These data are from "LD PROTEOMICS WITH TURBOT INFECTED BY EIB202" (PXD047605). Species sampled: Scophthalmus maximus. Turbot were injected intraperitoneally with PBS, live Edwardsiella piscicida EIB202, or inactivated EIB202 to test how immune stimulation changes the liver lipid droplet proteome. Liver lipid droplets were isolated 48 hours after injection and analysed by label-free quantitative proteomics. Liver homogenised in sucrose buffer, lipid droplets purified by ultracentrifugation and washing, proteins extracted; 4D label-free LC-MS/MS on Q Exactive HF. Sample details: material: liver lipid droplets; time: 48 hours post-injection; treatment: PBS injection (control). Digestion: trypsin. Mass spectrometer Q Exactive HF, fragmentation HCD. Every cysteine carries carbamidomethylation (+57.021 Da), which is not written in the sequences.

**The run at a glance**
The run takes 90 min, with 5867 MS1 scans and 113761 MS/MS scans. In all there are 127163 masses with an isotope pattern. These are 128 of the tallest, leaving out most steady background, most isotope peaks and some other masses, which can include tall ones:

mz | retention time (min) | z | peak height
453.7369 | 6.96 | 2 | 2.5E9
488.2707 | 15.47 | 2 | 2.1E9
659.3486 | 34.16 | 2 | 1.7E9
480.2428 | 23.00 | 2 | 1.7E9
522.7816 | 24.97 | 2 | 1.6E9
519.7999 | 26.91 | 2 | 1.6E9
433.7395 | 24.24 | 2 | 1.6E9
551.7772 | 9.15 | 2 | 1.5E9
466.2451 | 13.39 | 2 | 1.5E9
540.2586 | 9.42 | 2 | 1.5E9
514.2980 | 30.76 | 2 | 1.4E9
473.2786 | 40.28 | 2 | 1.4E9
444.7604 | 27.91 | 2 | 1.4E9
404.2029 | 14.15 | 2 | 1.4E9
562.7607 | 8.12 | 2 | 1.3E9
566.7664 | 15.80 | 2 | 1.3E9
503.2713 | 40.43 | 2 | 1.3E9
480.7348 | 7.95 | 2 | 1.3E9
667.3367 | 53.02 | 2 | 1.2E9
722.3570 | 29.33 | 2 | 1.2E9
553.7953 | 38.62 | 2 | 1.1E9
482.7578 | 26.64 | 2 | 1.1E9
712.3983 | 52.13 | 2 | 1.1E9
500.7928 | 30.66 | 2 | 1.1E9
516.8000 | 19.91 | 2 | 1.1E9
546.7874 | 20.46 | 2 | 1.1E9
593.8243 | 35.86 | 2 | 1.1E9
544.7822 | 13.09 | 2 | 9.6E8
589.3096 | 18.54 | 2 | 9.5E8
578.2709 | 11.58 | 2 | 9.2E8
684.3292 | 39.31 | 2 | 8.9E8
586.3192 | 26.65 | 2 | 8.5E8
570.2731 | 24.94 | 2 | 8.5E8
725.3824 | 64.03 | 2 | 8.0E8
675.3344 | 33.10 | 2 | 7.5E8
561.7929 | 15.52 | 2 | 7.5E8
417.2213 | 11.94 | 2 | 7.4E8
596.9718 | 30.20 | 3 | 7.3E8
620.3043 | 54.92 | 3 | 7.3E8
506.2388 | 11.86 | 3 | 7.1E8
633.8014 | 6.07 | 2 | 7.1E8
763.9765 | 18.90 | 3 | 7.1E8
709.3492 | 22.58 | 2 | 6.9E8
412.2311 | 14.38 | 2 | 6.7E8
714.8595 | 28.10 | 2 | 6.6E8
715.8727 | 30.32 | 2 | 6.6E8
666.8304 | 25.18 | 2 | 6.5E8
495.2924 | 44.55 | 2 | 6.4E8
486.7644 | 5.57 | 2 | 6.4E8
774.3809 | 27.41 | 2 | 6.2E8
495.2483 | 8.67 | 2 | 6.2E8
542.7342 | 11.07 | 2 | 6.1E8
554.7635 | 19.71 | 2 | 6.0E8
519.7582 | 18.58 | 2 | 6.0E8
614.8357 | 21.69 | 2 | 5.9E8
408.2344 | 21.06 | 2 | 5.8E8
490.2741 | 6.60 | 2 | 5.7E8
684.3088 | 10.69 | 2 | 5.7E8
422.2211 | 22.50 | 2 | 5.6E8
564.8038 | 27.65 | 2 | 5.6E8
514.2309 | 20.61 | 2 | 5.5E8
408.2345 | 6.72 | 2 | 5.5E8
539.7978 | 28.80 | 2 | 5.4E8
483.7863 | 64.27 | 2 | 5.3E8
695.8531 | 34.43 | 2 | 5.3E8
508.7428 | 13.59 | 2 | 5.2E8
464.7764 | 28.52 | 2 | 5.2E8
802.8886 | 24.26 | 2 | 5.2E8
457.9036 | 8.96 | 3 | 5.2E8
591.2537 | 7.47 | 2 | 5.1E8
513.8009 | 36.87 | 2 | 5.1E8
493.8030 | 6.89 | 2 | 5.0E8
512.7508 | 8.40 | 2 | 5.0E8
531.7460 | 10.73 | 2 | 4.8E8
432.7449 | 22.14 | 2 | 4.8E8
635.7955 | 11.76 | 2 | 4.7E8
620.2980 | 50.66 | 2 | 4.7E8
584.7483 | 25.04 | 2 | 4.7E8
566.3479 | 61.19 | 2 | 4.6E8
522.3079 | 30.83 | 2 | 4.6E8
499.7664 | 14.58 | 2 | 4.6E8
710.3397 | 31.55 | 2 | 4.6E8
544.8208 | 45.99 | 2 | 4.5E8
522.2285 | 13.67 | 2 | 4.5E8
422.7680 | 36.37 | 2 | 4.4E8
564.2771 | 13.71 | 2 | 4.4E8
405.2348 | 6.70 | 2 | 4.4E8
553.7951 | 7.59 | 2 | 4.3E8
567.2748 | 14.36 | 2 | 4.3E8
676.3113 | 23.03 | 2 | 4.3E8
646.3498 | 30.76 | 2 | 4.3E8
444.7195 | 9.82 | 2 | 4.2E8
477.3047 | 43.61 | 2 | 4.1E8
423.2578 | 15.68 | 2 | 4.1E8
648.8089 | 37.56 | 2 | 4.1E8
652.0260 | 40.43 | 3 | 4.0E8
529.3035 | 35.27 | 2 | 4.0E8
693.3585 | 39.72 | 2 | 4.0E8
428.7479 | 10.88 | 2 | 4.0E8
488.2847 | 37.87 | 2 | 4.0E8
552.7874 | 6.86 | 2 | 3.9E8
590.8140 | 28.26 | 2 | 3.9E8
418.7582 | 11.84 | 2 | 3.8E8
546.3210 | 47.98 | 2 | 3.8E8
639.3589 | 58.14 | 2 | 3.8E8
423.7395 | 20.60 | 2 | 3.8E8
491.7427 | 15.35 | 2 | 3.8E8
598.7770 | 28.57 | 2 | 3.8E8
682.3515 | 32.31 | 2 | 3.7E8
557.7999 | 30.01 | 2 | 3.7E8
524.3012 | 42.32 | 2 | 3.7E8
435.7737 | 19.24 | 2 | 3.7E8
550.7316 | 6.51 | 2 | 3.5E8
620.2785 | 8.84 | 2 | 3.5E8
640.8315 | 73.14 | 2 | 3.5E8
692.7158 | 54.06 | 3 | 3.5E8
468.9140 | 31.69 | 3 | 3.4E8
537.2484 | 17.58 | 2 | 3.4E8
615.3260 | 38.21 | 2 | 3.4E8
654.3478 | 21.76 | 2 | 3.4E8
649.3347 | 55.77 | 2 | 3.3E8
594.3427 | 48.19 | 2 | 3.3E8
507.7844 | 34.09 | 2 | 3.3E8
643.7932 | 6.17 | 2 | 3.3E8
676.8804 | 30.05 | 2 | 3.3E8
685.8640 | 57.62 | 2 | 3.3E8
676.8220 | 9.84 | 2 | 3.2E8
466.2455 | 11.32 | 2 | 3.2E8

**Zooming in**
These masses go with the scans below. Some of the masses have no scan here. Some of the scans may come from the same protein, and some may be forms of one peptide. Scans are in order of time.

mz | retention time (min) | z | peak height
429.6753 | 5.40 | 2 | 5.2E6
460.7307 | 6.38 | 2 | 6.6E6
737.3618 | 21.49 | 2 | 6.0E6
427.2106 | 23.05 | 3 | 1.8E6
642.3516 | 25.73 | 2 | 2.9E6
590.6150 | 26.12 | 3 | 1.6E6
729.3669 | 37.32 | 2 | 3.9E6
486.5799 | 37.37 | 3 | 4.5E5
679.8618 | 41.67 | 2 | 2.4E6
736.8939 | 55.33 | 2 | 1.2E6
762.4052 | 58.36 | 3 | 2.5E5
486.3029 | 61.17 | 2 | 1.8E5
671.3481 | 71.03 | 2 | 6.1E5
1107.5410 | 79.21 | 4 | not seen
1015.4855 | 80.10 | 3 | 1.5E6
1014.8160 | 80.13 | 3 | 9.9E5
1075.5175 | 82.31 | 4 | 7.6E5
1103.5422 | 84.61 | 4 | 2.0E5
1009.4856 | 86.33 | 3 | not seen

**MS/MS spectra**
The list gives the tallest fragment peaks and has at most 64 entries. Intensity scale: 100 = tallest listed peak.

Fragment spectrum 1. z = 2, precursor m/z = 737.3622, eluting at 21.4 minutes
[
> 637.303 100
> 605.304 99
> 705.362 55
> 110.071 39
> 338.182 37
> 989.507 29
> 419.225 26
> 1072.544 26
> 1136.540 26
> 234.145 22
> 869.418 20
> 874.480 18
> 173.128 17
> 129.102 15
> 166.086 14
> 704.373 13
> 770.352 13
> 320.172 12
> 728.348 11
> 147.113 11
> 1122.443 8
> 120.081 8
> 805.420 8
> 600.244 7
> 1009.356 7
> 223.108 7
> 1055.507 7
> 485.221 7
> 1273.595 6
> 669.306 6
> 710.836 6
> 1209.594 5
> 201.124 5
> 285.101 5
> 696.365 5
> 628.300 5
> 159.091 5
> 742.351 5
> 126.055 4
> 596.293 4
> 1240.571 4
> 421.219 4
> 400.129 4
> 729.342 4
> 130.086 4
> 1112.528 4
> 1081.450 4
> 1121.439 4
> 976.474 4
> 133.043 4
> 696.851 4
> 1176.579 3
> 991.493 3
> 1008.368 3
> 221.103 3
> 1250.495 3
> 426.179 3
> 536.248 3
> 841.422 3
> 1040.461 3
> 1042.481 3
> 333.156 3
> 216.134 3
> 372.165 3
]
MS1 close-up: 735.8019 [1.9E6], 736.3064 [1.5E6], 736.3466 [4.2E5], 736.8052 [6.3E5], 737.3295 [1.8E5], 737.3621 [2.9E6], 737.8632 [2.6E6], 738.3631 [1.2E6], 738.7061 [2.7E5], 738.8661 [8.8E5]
Putative peptide: SIHM(ox)DGLVWGQSK
Conf.: confident
Protein: Elongation factor 1-beta (eef1b2, A0A2U9AV55)
Marked peaks: [(147.113, "y1 +K"), (234.145, "y2 +S"), (419.225, "y4 +GQ"), (605.304, "y5 +W"), (704.373, "y6 +V"), (874.480, "y8 +GL"), (989.507, "y9 +D"), (1136.540, "y10 +M(ox)"), (1273.595, "y11 +H"), (637.303, "y11²⁺"), (201.124, "b2 +SI"), (338.182, "b3 +H"), (485.221, "b4 +M(ox)"), (600.244, "b5 +D"), (770.352, "b7 +GL"), (869.418, "b8 +V"), (1055.507, "b9 +W"), (1112.528, "b10 +G"), (1240.571, "b11 +Q"), (129.102, "y1-H2O"), (130.086, "y1-NH3"), (216.134, "y2-H2O"), (1072.544, "y10-CH4SO"), (1209.594, "y11-CH4SO"), (628.300, "y11-H2O²⁺"), (320.172, "b3-H2O"), (421.219, "b4-CH4SO"), (536.248, "b5-CH4SO"), (805.420, "b8-CH4SO"), (991.493, "b9-CH4SO"), (1176.579, "b11-CH4SO"), (173.128, "a2"), (742.351, "a7"), (841.422, "a8"), (705.362, "precursor-CH4SO²⁺"), (728.348, "precursor-H2O²⁺"), (285.101, "int. HM(ox)"), (372.165, "int. WGQ"), (400.129, "int. HM(ox)D"), (110.071, "immonium H"), (159.091, "immonium W")]

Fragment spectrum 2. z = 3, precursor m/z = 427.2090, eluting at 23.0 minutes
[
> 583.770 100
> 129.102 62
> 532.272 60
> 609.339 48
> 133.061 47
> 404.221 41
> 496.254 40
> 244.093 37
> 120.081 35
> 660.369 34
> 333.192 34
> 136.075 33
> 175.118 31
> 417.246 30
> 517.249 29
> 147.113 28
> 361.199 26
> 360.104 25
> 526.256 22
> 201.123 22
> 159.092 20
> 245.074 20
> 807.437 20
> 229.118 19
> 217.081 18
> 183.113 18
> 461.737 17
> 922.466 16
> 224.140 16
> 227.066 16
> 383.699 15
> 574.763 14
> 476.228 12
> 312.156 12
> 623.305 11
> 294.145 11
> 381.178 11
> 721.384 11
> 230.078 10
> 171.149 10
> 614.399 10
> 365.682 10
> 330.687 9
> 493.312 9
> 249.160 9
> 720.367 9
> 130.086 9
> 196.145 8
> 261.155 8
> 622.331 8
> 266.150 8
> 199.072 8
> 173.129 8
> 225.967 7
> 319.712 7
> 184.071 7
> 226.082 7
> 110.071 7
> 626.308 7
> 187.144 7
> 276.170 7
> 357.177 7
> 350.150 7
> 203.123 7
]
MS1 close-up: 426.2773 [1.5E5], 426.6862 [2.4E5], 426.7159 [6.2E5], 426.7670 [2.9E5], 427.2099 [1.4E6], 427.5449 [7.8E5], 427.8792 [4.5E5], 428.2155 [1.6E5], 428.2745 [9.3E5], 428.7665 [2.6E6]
Putative peptide: LDEDFKDLER
Conf.: confident
Protein: Endophilin-A (SMAX5B_006045, A0A2U9BJW8)
Marked peaks: [(175.118, "y1 +R"), (417.246, "y3 +LE"), (532.272, "y4 +D"), (660.369, "y5 +K"), (330.687, "y5²⁺"), (807.437, "y6 +F"), (404.221, "y6²⁺"), (922.466, "y7 +D"), (461.737, "y7²⁺"), (526.256, "y8²⁺ +E"), (583.770, "y9²⁺ +D"), (229.118, "b2 +LD"), (517.249, "y8-H2O²⁺"), (574.763, "y9-H2O²⁺"), (201.123, "a2"), (360.104, "int. DED"), (120.081, "immonium F")]

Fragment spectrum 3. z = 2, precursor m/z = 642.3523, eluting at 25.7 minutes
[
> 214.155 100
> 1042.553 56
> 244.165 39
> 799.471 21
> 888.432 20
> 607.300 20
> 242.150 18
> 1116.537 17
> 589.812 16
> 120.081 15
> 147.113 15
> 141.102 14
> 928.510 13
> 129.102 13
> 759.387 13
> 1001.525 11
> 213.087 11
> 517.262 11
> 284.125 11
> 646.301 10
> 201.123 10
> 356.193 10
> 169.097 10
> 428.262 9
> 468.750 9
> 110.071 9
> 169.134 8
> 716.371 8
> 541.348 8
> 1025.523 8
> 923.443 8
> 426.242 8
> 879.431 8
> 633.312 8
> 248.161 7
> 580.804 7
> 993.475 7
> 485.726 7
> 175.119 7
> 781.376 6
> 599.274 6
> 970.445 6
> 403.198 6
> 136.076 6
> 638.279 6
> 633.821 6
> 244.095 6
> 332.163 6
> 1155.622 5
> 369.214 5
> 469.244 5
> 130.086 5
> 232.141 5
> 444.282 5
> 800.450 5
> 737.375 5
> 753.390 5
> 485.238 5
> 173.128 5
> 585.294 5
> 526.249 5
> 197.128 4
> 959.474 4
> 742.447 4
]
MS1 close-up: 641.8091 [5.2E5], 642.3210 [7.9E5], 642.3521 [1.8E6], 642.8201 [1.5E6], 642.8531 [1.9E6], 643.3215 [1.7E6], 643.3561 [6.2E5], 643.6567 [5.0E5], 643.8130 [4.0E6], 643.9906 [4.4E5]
Putative peptide: unknown

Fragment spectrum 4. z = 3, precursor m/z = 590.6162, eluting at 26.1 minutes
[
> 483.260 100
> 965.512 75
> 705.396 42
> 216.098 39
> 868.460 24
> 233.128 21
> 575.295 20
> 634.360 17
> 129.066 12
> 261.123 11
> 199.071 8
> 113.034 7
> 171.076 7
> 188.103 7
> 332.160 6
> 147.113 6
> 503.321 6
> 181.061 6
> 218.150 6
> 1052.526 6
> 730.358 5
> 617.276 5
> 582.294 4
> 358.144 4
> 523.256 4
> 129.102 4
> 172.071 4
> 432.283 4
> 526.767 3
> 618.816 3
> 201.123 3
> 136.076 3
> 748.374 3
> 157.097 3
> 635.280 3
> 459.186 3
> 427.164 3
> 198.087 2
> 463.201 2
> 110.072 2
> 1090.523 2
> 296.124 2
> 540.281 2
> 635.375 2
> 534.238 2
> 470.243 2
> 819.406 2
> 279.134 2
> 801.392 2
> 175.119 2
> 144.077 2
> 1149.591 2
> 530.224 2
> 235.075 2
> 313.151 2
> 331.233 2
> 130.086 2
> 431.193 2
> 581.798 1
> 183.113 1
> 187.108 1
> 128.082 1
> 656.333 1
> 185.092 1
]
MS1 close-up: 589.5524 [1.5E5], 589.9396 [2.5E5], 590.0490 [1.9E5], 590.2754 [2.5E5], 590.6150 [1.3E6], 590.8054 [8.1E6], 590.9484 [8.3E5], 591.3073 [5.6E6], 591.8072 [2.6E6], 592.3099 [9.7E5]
Putative peptide: EVM(ox)SASPPADLCHALR
Conf.: possible
Protein: Elongation factor 1-beta (eef1b2, A0A2U9AV55), if the peptide is right
Marked peaks: [(175.119, "y1 +R"), (656.333, "y5"), (1052.526, "y9"), (526.767, "y9²⁺"), (1149.591, "y10 +P"), (575.295, "y10²⁺"), (618.816, "y11²⁺ +S"), (358.144, "b3-H2O"), (201.123, "a2"), (110.072, "immonium H")]

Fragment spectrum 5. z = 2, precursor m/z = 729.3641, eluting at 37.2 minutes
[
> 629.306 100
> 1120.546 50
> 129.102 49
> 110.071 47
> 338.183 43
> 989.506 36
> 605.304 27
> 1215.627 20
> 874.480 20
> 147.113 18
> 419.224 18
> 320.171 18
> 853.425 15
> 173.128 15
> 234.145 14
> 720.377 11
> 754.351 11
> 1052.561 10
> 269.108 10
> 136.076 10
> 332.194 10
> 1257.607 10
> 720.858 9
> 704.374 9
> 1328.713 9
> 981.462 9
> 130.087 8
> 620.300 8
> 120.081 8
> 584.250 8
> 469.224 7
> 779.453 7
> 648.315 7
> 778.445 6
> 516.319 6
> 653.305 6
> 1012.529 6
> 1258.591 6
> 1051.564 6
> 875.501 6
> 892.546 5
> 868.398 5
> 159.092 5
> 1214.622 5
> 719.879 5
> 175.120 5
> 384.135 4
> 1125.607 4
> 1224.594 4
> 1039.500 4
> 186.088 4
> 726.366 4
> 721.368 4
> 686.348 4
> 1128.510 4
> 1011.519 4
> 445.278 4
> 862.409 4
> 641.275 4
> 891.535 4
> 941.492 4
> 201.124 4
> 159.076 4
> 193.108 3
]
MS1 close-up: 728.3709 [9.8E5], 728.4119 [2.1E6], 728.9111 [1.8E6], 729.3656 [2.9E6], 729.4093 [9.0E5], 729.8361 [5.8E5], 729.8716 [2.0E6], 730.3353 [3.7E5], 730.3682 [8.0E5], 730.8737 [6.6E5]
Compared with scan 1, this peptide measures about 16.00 Da lighter. The peaks in common include scan 1's b3, y1, y2, y4, y5, y6, y8 and y9. Shifted by that mass: scan 1's b4 to 469.224, b5 to 584.250, b7 to 754.351, b8 to 853.425, b9 to 1039.500.
Putative peptide: SIHMDGLVWGQSK
Conf.: confident
Protein: Elongation factor 1-beta (eef1b2, A0A2U9AV55)
Marked peaks: [(147.113, "y1 +K"), (234.145, "y2 +S"), (419.224, "y4 +GQ"), (605.304, "y5 +W"), (704.374, "y6 +V"), (874.480, "y8 +GL"), (989.506, "y9 +D"), (1120.546, "y10 +M"), (1257.607, "y11 +H"), (629.306, "y11²⁺"), (201.124, "b2 +SI"), (338.183, "b3 +H"), (469.224, "b4 +M"), (584.250, "b5 +D"), (641.275, "b6 +G"), (754.351, "b7 +L"), (853.425, "b8 +V"), (1039.500, "b9 +W"), (1224.594, "b11 +GQ"), (129.102, "y1-H2O"), (130.087, "y1-NH3"), (620.300, "y11-H2O²⁺"), (320.171, "b3-H2O"), (173.128, "a2"), (720.858, "precursor-NH3²⁺"), (186.088, "int. GQ"), (269.108, "int. HM"), (384.135, "int. HMD"), (110.071, "immonium H"), (159.092, "immonium W")]
Probable second peptide in the scan: KLYCIYVAIGQK, 2+, precursor 728.41. Ions: y3 332.194, y4 445.278, y5 516.319, y7 778.445, y8 891.535, y9 1051.564, y10 1214.622

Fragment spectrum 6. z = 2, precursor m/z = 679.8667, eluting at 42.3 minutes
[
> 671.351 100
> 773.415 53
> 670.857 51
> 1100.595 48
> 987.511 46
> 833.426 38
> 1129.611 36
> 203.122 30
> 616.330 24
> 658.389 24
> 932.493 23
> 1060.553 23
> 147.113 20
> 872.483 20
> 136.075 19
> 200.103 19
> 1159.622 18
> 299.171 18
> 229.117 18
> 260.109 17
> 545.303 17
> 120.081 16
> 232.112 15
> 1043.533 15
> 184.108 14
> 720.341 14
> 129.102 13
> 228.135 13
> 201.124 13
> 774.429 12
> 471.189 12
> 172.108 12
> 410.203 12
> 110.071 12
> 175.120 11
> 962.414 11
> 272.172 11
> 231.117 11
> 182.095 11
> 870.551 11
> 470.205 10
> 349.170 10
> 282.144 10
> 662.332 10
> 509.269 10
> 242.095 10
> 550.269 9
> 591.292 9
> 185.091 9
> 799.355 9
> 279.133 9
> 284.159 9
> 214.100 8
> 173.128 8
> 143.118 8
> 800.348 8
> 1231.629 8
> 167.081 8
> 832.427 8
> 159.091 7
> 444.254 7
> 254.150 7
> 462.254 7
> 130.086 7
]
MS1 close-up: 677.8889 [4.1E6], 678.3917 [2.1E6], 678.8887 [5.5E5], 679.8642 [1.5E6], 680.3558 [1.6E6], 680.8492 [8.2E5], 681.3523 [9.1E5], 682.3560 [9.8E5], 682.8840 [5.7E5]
Putative peptide: QAVQVLEELSDK
Conf.: probable
Protein: a variant or close relative of Endophilin-A (SMAX5B_006045, A0A2U9BJW8)
Marked peaks: [(147.113, "y1 +K"), (349.170, "y3 +SD"), (462.254, "y4 +L"), (720.341, "y6 +EE"), (833.426, "y7 +L"), (932.493, "y8 +V"), (1060.553, "y9 +Q"), (1159.622, "y10 +V"), (200.103, "b2 +QA"), (299.171, "b3 +V"), (129.102, "y1-H2O"), (130.086, "y1-NH3"), (1043.533, "y9-NH3"), (182.095, "b2-H2O"), (282.144, "b3-NH3"), (410.203, "b4-NH3"), (509.269, "b5-NH3"), (172.108, "a2"), (670.857, "precursor-H2O²⁺"), (671.351, "precursor-NH3²⁺")]
Probable second peptide in the scan: QMIDVDLTATPR, 2+, precursor 680.35. Ions: y1 175.120, b2 260.109, y2 272.172, y4 444.254, y5 545.303, y6 658.389, y7 773.415, y8 872.483, y9 987.511, y10 1100.595, y11 1231.629

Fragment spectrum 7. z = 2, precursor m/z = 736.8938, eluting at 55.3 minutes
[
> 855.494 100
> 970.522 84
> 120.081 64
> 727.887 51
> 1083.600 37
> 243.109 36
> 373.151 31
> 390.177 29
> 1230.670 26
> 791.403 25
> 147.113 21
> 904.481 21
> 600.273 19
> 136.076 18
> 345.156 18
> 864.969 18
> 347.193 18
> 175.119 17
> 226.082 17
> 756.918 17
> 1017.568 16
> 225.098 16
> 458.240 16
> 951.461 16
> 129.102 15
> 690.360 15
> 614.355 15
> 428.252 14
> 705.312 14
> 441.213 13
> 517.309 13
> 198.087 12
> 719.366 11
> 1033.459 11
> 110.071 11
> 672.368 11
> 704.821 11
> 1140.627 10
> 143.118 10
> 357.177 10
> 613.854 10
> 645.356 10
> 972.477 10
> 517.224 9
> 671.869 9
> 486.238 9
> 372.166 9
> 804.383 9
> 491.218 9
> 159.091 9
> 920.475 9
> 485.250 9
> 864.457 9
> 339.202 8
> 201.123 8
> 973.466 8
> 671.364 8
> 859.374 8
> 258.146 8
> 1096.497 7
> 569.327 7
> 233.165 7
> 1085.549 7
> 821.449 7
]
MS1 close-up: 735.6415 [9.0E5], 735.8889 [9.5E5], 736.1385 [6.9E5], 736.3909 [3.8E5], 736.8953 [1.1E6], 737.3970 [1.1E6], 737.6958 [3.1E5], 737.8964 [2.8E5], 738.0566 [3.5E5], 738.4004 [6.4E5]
Putative peptide: QNFIDPLQAVAEK
Conf.: confident
Protein: Endophilin-A (SMAX5B_006045, A0A2U9BJW8)
Marked peaks: [(147.113, "y1 +K"), (347.193, "y3 +AE"), (645.356, "y6 +QAV"), (855.494, "y8 +PL"), (428.252, "y8²⁺"), (970.522, "y9 +D"), (1083.600, "y10 +I"), (1230.670, "y11 +F"), (243.109, "b2 +QN"), (390.177, "b3 +F"), (129.102, "y1-H2O"), (258.146, "y2-H2O"), (225.098, "b2-H2O"), (226.082, "b2-NH3"), (372.166, "b3-H2O"), (373.151, "b3-NH3"), (485.250, "b4-H2O"), (486.238, "b4-NH3"), (600.273, "b5-H2O"), (727.887, "precursor-H2O²⁺"), (339.202, "int. PLQ"), (120.081, "immonium F")]

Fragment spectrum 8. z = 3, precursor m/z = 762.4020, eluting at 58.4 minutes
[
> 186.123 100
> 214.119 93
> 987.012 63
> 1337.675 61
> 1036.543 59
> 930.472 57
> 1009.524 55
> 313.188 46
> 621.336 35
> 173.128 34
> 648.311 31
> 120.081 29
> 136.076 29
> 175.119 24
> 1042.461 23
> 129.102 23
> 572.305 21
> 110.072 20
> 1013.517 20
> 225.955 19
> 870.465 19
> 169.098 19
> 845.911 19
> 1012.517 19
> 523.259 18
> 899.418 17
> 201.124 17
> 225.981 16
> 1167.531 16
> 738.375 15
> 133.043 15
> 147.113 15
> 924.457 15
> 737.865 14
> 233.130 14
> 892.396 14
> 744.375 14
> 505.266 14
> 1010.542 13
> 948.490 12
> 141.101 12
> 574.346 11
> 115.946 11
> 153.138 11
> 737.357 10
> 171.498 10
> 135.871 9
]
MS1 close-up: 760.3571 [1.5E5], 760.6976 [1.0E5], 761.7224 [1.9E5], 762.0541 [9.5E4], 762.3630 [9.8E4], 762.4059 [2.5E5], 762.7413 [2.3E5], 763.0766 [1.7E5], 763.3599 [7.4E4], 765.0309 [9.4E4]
Putative peptide: NVVLGLSQHPLDIYDSPVYR
Conf.: probable
Protein: Exportin-5 (SMAX5B_017948, A0A2U9CBL5)
Marked peaks: [(175.119, "y1 +R"), (621.336, "y5"), (899.418, "y7 +YD"), (1012.517, "y8 +I"), (1337.675, "y11 +PLD"), (737.865, "y12²⁺ +H"), (930.472, "y16²⁺"), (987.012, "y17²⁺ +L"), (1036.543, "y18²⁺ +V"), (214.119, "b2 +NV"), (313.188, "b3 +V"), (186.123, "a2"), (173.128, "int. LS-CO"), (201.124, "int. LS"), (505.266, "int. LDIY"), (110.072, "immonium H"), (136.076, "immonium Y"), (1013.517, "y8 isotope")]

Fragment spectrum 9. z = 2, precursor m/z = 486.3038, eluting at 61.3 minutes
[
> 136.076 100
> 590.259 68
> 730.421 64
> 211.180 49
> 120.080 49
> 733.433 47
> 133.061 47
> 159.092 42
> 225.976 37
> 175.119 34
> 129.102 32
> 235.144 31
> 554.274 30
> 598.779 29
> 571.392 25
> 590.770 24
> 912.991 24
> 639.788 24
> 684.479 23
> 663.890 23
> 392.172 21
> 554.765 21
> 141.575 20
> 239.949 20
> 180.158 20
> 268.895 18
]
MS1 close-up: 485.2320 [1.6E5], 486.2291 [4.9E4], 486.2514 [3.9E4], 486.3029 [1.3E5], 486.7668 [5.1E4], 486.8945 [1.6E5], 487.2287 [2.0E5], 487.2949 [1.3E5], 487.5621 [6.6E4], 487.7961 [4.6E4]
Putative peptide: no confident match

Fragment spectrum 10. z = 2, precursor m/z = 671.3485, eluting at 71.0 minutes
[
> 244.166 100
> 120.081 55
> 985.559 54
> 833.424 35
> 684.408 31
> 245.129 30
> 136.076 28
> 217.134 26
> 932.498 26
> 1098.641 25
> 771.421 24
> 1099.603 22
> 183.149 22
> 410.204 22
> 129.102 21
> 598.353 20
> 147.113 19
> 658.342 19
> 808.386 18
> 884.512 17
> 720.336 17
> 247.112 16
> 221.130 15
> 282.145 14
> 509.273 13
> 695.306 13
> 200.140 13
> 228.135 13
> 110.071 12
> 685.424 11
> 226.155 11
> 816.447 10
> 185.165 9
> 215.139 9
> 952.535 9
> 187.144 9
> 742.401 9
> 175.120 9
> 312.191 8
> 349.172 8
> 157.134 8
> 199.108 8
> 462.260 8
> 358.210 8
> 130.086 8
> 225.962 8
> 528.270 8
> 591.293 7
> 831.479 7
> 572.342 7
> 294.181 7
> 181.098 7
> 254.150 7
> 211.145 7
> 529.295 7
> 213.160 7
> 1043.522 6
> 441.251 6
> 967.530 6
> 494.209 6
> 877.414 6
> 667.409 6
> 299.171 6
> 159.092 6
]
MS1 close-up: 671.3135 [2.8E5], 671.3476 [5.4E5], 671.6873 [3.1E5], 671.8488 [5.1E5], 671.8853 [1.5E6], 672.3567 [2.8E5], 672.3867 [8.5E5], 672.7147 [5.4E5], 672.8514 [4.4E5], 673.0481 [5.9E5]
Compared with scan 6, the neutral mass is about 17.04 Da lighter. Recurring here: scan 6's y1, y3, y4, y6, y7 and y8.
Putative peptide: (pyro)-QAVQVLEELSDK
Conf.: confident
Protein: a variant or close relative of Endophilin-A (SMAX5B_006045, A0A2U9BJW8)
Marked peaks: [(147.113, "y1 +K"), (349.172, "y3 +SD"), (462.260, "y4 +L"), (591.293, "y5 +E"), (720.336, "y6 +E"), (833.424, "y7 +L"), (932.498, "y8 +V"), (282.145, "b3 +(pyro)-QAV"), (410.204, "b4 +Q"), (509.273, "b5 +V"), (129.102, "y1-H2O"), (130.086, "y1-NH3"), (1043.522, "y9-NH3"), (254.150, "a3")]
Probable second peptide in the scan: FPITLLEGIDPK, 2+, precursor 671.88. Ions: y2 244.166, b2 245.129, y5 529.295, b5 572.342, y6 658.342, b6 685.424, y7 771.421, y8 884.512, y9 985.559, y10 1098.641, b10 1099.603

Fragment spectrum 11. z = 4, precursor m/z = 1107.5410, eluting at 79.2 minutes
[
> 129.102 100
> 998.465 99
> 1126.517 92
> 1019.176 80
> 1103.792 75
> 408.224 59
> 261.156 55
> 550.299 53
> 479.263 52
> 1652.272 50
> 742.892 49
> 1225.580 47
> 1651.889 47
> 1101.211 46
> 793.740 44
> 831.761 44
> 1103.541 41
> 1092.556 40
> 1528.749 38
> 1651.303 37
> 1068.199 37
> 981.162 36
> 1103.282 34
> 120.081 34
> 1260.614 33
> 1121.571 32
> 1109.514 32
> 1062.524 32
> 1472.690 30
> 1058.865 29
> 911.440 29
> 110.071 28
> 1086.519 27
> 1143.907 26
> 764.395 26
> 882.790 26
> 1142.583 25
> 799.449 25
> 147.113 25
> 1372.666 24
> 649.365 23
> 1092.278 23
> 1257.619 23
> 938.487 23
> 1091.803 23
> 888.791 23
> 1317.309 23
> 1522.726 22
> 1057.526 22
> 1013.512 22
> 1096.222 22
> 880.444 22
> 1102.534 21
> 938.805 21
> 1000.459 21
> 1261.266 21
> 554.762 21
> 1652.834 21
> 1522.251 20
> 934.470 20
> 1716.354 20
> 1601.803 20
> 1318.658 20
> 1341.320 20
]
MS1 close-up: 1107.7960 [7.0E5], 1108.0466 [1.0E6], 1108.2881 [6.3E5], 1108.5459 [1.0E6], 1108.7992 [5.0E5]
Putative peptide: KLQIGCVVEDDKVGTDLLEEHITAFEDFVQSM(ox)DVAAFNK
Conf.: confident
Protein: Elongation factor 1-beta (eef1b2, A0A2U9AV55)
Marked peaks: [(147.113, "y1 +K"), (261.156, "y2 +N"), (408.224, "y3 +F"), (479.263, "y4 +A"), (550.299, "y5 +A"), (649.365, "y6 +V"), (764.395, "y7 +D"), (911.440, "y8 +M(ox)"), (998.465, "y9 +S"), (1126.517, "y10 +Q"), (1225.580, "y11 +V"), (1372.666, "y12 +F"), (1057.526, "y28³⁺"), (799.449, "b7"), (1142.583, "b10 +VED"), (1257.619, "b11 +D"), (742.892, "b13²⁺ +KV"), (1121.571, "b20²⁺"), (793.740, "b21³⁺ +H"), (888.791, "b24³⁺ +ITA"), (1019.176, "b27³⁺ +FED"), (1601.803, "b28²⁺ +F"), (1068.199, "b28³⁺"), (1651.303, "b29²⁺ +V"), (1101.211, "b29³⁺"), (1143.907, "b30³⁺ +Q"), (129.102, "y1-H2O"), (934.470, "y9-CH4SO"), (1062.524, "y10-CH4SO"), (1109.514, "y10-NH3"), (554.762, "y10-H2O²⁺"), (1103.282, "precursor-NH3⁴⁺"), (110.071, "immonium H"), (120.081, "immonium F"), (1103.541, "precursor-NH3⁴⁺ isotope"), (1103.792, "precursor-NH3⁴⁺ 2nd isotope")]

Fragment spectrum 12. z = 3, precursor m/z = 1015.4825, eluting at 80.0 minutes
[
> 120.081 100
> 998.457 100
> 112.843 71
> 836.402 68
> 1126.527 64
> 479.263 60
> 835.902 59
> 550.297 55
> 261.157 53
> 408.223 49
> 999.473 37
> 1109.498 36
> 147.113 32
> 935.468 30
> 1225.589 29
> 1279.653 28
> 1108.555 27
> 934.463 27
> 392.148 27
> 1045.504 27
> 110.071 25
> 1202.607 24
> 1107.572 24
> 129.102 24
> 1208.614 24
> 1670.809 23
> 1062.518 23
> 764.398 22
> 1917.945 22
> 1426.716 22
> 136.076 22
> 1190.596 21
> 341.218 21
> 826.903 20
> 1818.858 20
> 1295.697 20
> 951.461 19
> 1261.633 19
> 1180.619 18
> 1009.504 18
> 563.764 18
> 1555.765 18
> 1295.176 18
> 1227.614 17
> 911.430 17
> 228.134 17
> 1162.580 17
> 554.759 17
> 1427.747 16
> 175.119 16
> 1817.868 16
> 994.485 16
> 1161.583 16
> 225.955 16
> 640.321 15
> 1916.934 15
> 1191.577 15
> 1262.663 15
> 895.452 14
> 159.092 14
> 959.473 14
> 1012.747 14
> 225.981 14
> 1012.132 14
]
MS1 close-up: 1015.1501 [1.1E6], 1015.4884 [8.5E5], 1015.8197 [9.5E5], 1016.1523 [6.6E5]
Putative peptide: VGTDLLEEHITAFEDFVQSM(ox)DVAAFNK picked at isotope +2
Conf.: confident
Protein: Elongation factor 1-beta (eef1b2, A0A2U9AV55)
Marked peaks: [(147.113, "y1 +K"), (261.157, "y2 +N"), (408.223, "y3 +F"), (479.263, "y4 +A"), (550.297, "y5 +A"), (764.398, "y7 +DV"), (911.430, "y8 +M(ox)"), (998.457, "y9 +S"), (1126.527, "y10 +Q"), (563.764, "y10²⁺"), (1225.589, "y11 +V"), (994.485, "b9"), (1107.572, "b10 +I"), (1208.614, "b11 +T"), (1279.653, "b12 +A"), (640.321, "b12²⁺"), (1426.716, "b13 +F"), (1555.765, "b14 +E"), (1670.809, "b15 +D"), (835.902, "b15²⁺"), (1817.868, "b16 +F"), (1916.934, "b17 +V"), (934.463, "y9-CH4SO"), (1062.518, "y10-CH4SO"), (1109.498, "y10-NH3"), (554.759, "y10-H2O²⁺"), (1190.596, "b11-H2O"), (1261.633, "b12-H2O"), (826.903, "b15-H2O²⁺"), (129.102, "a2"), (1180.619, "a11"), (228.134, "int. VQ"), (392.148, "int. FED"), (110.071, "immonium H"), (120.081, "immonium F"), (836.402, "b15²⁺ isotope"), (935.468, "y9-CH4SO isotope"), (1818.858, "b16 isotope"), (1917.945, "b17 isotope")]

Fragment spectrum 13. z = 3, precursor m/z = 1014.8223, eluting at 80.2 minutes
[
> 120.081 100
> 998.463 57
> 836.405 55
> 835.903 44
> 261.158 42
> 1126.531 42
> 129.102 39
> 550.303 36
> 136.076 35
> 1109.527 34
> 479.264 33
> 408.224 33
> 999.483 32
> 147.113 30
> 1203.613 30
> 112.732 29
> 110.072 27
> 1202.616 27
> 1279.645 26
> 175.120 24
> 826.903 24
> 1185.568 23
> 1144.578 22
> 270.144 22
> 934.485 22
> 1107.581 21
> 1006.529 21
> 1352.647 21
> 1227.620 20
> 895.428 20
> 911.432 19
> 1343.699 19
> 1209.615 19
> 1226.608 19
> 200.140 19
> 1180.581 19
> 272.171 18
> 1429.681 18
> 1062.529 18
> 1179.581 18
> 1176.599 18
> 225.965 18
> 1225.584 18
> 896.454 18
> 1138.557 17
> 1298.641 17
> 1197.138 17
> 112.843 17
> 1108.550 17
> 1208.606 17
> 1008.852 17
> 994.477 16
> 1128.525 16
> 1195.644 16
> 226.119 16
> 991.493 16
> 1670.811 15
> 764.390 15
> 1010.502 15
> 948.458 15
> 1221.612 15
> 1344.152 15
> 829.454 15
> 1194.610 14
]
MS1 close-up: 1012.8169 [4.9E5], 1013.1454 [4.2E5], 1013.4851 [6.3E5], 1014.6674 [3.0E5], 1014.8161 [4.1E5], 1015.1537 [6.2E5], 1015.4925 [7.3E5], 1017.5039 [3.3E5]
Relative to scan 11, this peptide measures about 1384.69 Da lighter. The peaks in common include that scan's y3, y4, y5, y7, y8, y9, y10 and y11.
Putative peptide: VGTDLLEEHITAFEDFVQSM(ox)DVAAFNK
Conf.: confident
Protein: Elongation factor 1-beta (eef1b2, A0A2U9AV55)
Marked peaks: [(147.113, "y1 +K"), (261.158, "y2 +N"), (408.224, "y3 +F"), (479.264, "y4 +A"), (550.303, "y5 +A"), (764.390, "y7 +DV"), (911.432, "y8 +M(ox)"), (998.463, "y9 +S"), (1126.531, "y10 +Q"), (1225.584, "y11 +V"), (994.477, "b9"), (1107.581, "b10 +I"), (1208.606, "b11 +T"), (1279.645, "b12 +A"), (1670.811, "b15 +FED"), (835.903, "b15²⁺"), (1062.529, "y10-CH4SO"), (826.903, "b15-H2O²⁺"), (129.102, "a2"), (110.072, "immonium H"), (120.081, "immonium F"), (836.405, "b15²⁺ isotope"), (1209.615, "b11 isotope")]

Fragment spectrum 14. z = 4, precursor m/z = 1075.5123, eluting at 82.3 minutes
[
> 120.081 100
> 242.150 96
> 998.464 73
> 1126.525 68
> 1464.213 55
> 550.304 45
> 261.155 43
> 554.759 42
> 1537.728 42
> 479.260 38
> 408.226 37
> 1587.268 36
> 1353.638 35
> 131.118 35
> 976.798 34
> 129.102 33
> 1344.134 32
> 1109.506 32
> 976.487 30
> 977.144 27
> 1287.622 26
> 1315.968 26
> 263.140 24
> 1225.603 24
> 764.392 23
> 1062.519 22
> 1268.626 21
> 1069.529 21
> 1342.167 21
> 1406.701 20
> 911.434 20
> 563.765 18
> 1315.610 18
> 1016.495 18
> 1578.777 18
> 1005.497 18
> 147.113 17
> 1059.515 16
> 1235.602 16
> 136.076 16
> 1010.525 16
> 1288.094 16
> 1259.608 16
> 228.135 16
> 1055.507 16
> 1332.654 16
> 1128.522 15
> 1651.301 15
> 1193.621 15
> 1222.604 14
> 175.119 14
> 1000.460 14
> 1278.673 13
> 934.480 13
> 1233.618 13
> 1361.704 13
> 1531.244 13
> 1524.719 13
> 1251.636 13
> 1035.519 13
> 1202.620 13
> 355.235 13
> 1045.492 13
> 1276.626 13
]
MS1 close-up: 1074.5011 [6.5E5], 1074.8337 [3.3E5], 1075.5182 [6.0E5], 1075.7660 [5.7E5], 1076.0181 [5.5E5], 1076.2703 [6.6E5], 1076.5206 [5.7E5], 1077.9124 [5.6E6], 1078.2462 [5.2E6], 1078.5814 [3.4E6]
Compared with scan 11, the neutral mass is about 128.11 Da lighter. Recurring here: scan 11's y3, y4, y5, y7, y8, y9, y10 and y11. Moved by the same mass, divided by the ion's charge: that scan's b27³⁺ to 976.487 (b26³⁺ here), b28²⁺ to 1537.728 (b27²⁺ here), b29²⁺ to 1587.268 (b28²⁺ here).
Putative peptide: LQIGCVVEDDKVGTDLLEEHITAFEDFVQSM(ox)DVAAFNK
Conf.: probable
Protein: Elongation factor 1-beta (eef1b2, A0A2U9AV55)
Marked peaks: [(147.113, "y1 +K"), (261.155, "y2 +N"), (408.226, "y3 +F"), (479.260, "y4 +A"), (550.304, "y5 +A"), (764.392, "y7 +DV"), (911.434, "y8 +M(ox)"), (998.464, "y9 +S"), (1126.525, "y10 +Q"), (563.765, "y10²⁺"), (1225.603, "y11 +V"), (1315.610, "y35³⁺"), (242.150, "b2 +LQ"), (355.235, "b3 +I"), (1268.626, "b23²⁺"), (1342.167, "b24²⁺ +F"), (1406.701, "b25²⁺ +E"), (1464.213, "b26²⁺ +D"), (976.487, "b26³⁺"), (1537.728, "b27²⁺ +F"), (1587.268, "b28²⁺ +V"), (1651.301, "b29²⁺ +Q"), (129.102, "y1-H2O"), (1062.519, "y10-CH4SO"), (1109.506, "y10-NH3"), (554.759, "y10-H2O²⁺"), (1259.608, "b23-H2O²⁺"), (1578.777, "b28-NH3²⁺"), (1059.515, "precursor-CH4SO⁴⁺"), (228.135, "int. VQ"), (120.081, "immonium F")]

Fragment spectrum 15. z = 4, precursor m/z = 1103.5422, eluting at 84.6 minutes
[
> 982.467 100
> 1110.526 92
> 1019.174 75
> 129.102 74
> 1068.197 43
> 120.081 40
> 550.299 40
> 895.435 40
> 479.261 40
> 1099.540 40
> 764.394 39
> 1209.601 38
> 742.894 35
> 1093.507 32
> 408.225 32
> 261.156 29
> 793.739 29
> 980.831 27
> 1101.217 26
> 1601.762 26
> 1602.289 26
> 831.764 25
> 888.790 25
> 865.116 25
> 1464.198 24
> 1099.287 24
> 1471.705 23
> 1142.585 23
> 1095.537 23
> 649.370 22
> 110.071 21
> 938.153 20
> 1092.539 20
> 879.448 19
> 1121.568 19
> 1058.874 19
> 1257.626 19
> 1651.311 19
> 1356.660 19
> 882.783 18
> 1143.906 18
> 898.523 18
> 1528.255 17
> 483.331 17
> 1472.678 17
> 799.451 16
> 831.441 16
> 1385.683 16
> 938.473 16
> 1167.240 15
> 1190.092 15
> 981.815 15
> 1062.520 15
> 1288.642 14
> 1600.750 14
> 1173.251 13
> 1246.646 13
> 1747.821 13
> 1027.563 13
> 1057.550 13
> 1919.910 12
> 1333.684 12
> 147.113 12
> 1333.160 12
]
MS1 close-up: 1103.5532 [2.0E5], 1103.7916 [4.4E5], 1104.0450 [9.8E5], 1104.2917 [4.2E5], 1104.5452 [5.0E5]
Relative to scan 11, the neutral mass is about 16.00 Da lighter. The peaks in common include scan 11's b30³⁺, y1, y2, y3, y4, y5, y6 and y7. Moved by the same mass: that scan's y8 to 895.435, y9 to 982.467, y10 to 1110.526, y11 to 1209.601, y12 to 1356.660.
Putative peptide: KLQIGCVVEDDKVGTDLLEEHITAFEDFVQSMDVAAFNK
Conf.: confident
Protein: Elongation factor 1-beta (eef1b2, A0A2U9AV55)
Marked peaks: [(147.113, "y1 +K"), (261.156, "y2 +N"), (408.225, "y3 +F"), (479.261, "y4 +A"), (550.299, "y5 +A"), (649.370, "y6 +V"), (764.394, "y7 +D"), (895.435, "y8 +M"), (982.467, "y9 +S"), (1110.526, "y10 +Q"), (1209.601, "y11 +V"), (1356.660, "y12 +F"), (1471.705, "y13 +D"), (1600.750, "y14 +E"), (1747.821, "y15 +F"), (1919.910, "y17 +TA"), (1464.198, "y26²⁺"), (483.331, "b4"), (799.451, "b7 +GCV"), (898.523, "b8 +V"), (1027.563, "b9 +E"), (1142.585, "b10 +D"), (1257.626, "b11 +D"), (742.894, "b13²⁺ +KV"), (879.448, "b16²⁺ +GTD"), (1121.568, "b20²⁺"), (1190.092, "b21²⁺ +H"), (793.739, "b21³⁺"), (1246.646, "b22²⁺ +I"), (831.441, "b22³⁺"), (865.116, "b23³⁺ +T"), (888.790, "b24³⁺ +A"), (980.831, "b26³⁺ +FE"), (1528.255, "b27²⁺ +D"), (1019.174, "b27³⁺"), (1068.197, "b28³⁺ +F"), (1651.311, "b29²⁺ +V"), (1101.217, "b29³⁺"), (1143.906, "b30³⁺ +Q"), (129.102, "y1-H2O"), (1093.507, "y10-NH3"), (1288.642, "b23-NH3²⁺"), (1099.287, "precursor-NH3⁴⁺"), (110.071, "immonium H"), (120.081, "immonium F"), (1099.540, "precursor-NH3⁴⁺ isotope"), (1601.762, "y14 isotope")]

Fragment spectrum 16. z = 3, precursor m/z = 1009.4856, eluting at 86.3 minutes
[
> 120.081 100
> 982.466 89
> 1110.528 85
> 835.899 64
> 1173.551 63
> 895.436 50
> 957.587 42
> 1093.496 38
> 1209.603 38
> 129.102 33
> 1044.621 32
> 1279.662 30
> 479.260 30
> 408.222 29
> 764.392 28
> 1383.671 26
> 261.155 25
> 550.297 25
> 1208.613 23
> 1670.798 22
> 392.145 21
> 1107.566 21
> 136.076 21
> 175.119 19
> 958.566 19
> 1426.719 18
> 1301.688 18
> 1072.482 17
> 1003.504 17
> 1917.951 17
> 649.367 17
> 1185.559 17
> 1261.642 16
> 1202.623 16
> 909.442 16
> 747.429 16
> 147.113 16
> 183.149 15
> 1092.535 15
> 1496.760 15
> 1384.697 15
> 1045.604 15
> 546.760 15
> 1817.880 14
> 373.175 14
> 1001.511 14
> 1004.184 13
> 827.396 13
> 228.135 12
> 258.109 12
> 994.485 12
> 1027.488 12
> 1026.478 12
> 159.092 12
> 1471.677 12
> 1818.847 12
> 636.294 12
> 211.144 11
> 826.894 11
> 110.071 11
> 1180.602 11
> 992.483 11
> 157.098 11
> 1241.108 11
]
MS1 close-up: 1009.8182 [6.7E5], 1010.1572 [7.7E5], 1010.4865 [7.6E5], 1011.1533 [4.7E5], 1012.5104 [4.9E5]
Compared with scan 13, the neutral mass is about 16.01 Da lighter. The peaks in common include that scan's b15, b15²⁺, y1, y2, y3, y4, y5 and y7. Shifted by that mass: scan 13's y8 to 895.436, y9 to 982.466, y10 to 1110.528.
Putative peptide: VGTDLLEEHITAFEDFVQSMDVAAFNK
Conf.: confident
Protein: Elongation factor 1-beta (eef1b2, A0A2U9AV55)
Marked peaks: [(147.113, "y1 +K"), (261.155, "y2 +N"), (408.222, "y3 +F"), (479.260, "y4 +A"), (550.297, "y5 +A"), (649.367, "y6 +V"), (764.392, "y7 +D"), (895.436, "y8 +M"), (982.466, "y9 +S"), (1110.528, "y10 +Q"), (1209.603, "y11 +V"), (1471.677, "y13 +DF"), (1818.847, "y16 +AFE"), (157.098, "b2 +VG"), (373.175, "b4 +TD"), (994.485, "b9"), (1107.566, "b10 +I"), (1208.613, "b11 +T"), (1279.662, "b12 +A"), (1426.719, "b13 +F"), (1670.798, "b15 +ED"), (835.899, "b15²⁺"), (1817.880, "b16 +F"), (909.442, "b16²⁺"), (1383.671, "b25²⁺"), (1092.535, "y10-H2O"), (1093.496, "y10-NH3"), (546.760, "y10-H2O²⁺"), (1261.642, "b12-H2O"), (826.894, "b15-H2O²⁺"), (129.102, "a2"), (228.135, "int. VQ"), (392.145, "int. FED"), (110.071, "immonium H"), (120.081, "immonium F"), (827.396, "b15-H2O²⁺ isotope")]

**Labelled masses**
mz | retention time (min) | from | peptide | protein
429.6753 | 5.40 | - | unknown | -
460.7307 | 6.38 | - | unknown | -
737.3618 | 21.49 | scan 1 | SIHM(ox)DGLVWGQSK | eef1b2
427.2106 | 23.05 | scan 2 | LDEDFKDLER | Endophilin-A (A0A2U9BJW8)
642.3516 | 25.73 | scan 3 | unknown | -
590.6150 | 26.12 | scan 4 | EVM(ox)SASPPADLCHALR (uncertain) | eef1b2, if the peptide is right
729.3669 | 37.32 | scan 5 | SIHMDGLVWGQSK | eef1b2
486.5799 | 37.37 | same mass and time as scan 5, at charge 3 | SIHMDGLVWGQSK | eef1b2
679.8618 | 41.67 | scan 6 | QAVQVLEELSDK | a variant or close relative of Endophilin-A (A0A2U9BJW8)
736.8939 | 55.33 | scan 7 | QNFIDPLQAVAEK | Endophilin-A (A0A2U9BJW8)
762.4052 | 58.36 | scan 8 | NVVLGLSQHPLDIYDSPVYR | Exportin-5 (A0A2U9CBL5)
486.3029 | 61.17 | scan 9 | unknown | -
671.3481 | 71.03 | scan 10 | (pyro)-QAVQVLEELSDK | a variant or close relative of Endophilin-A (A0A2U9BJW8)
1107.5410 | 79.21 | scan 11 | KLQIGCVVEDDKVGTDLLEEHITAFEDFVQSM(ox)DVAAFNK | eef1b2
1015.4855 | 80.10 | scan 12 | VGTDLLEEHITAFEDFVQSM(ox)DVAAFNK picked at isotope +2 | eef1b2
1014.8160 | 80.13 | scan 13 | VGTDLLEEHITAFEDFVQSM(ox)DVAAFNK | eef1b2
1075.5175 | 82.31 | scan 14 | LQIGCVVEDDKVGTDLLEEHITAFEDFVQSM(ox)DVAAFNK | eef1b2
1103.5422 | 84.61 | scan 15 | KLQIGCVVEDDKVGTDLLEEHITAFEDFVQSMDVAAFNK | eef1b2
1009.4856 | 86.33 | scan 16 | VGTDLLEEHITAFEDFVQSMDVAAFNK | eef1b2

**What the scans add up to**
- Scans 1, 5, 11, 12, 13, 14, 15 and 16: 4 peptides of Elongation factor 1-beta (eef1b2, A0A2U9AV55). These scans cover residues 163-175 and 185-223 of its 224 residues. Scan 4 may belong here too.
- Scans 2, 6, 7 and 10: 3 peptides of Endophilin-A (SMAX5B_006045, A0A2U9BJW8) or of its close relatives.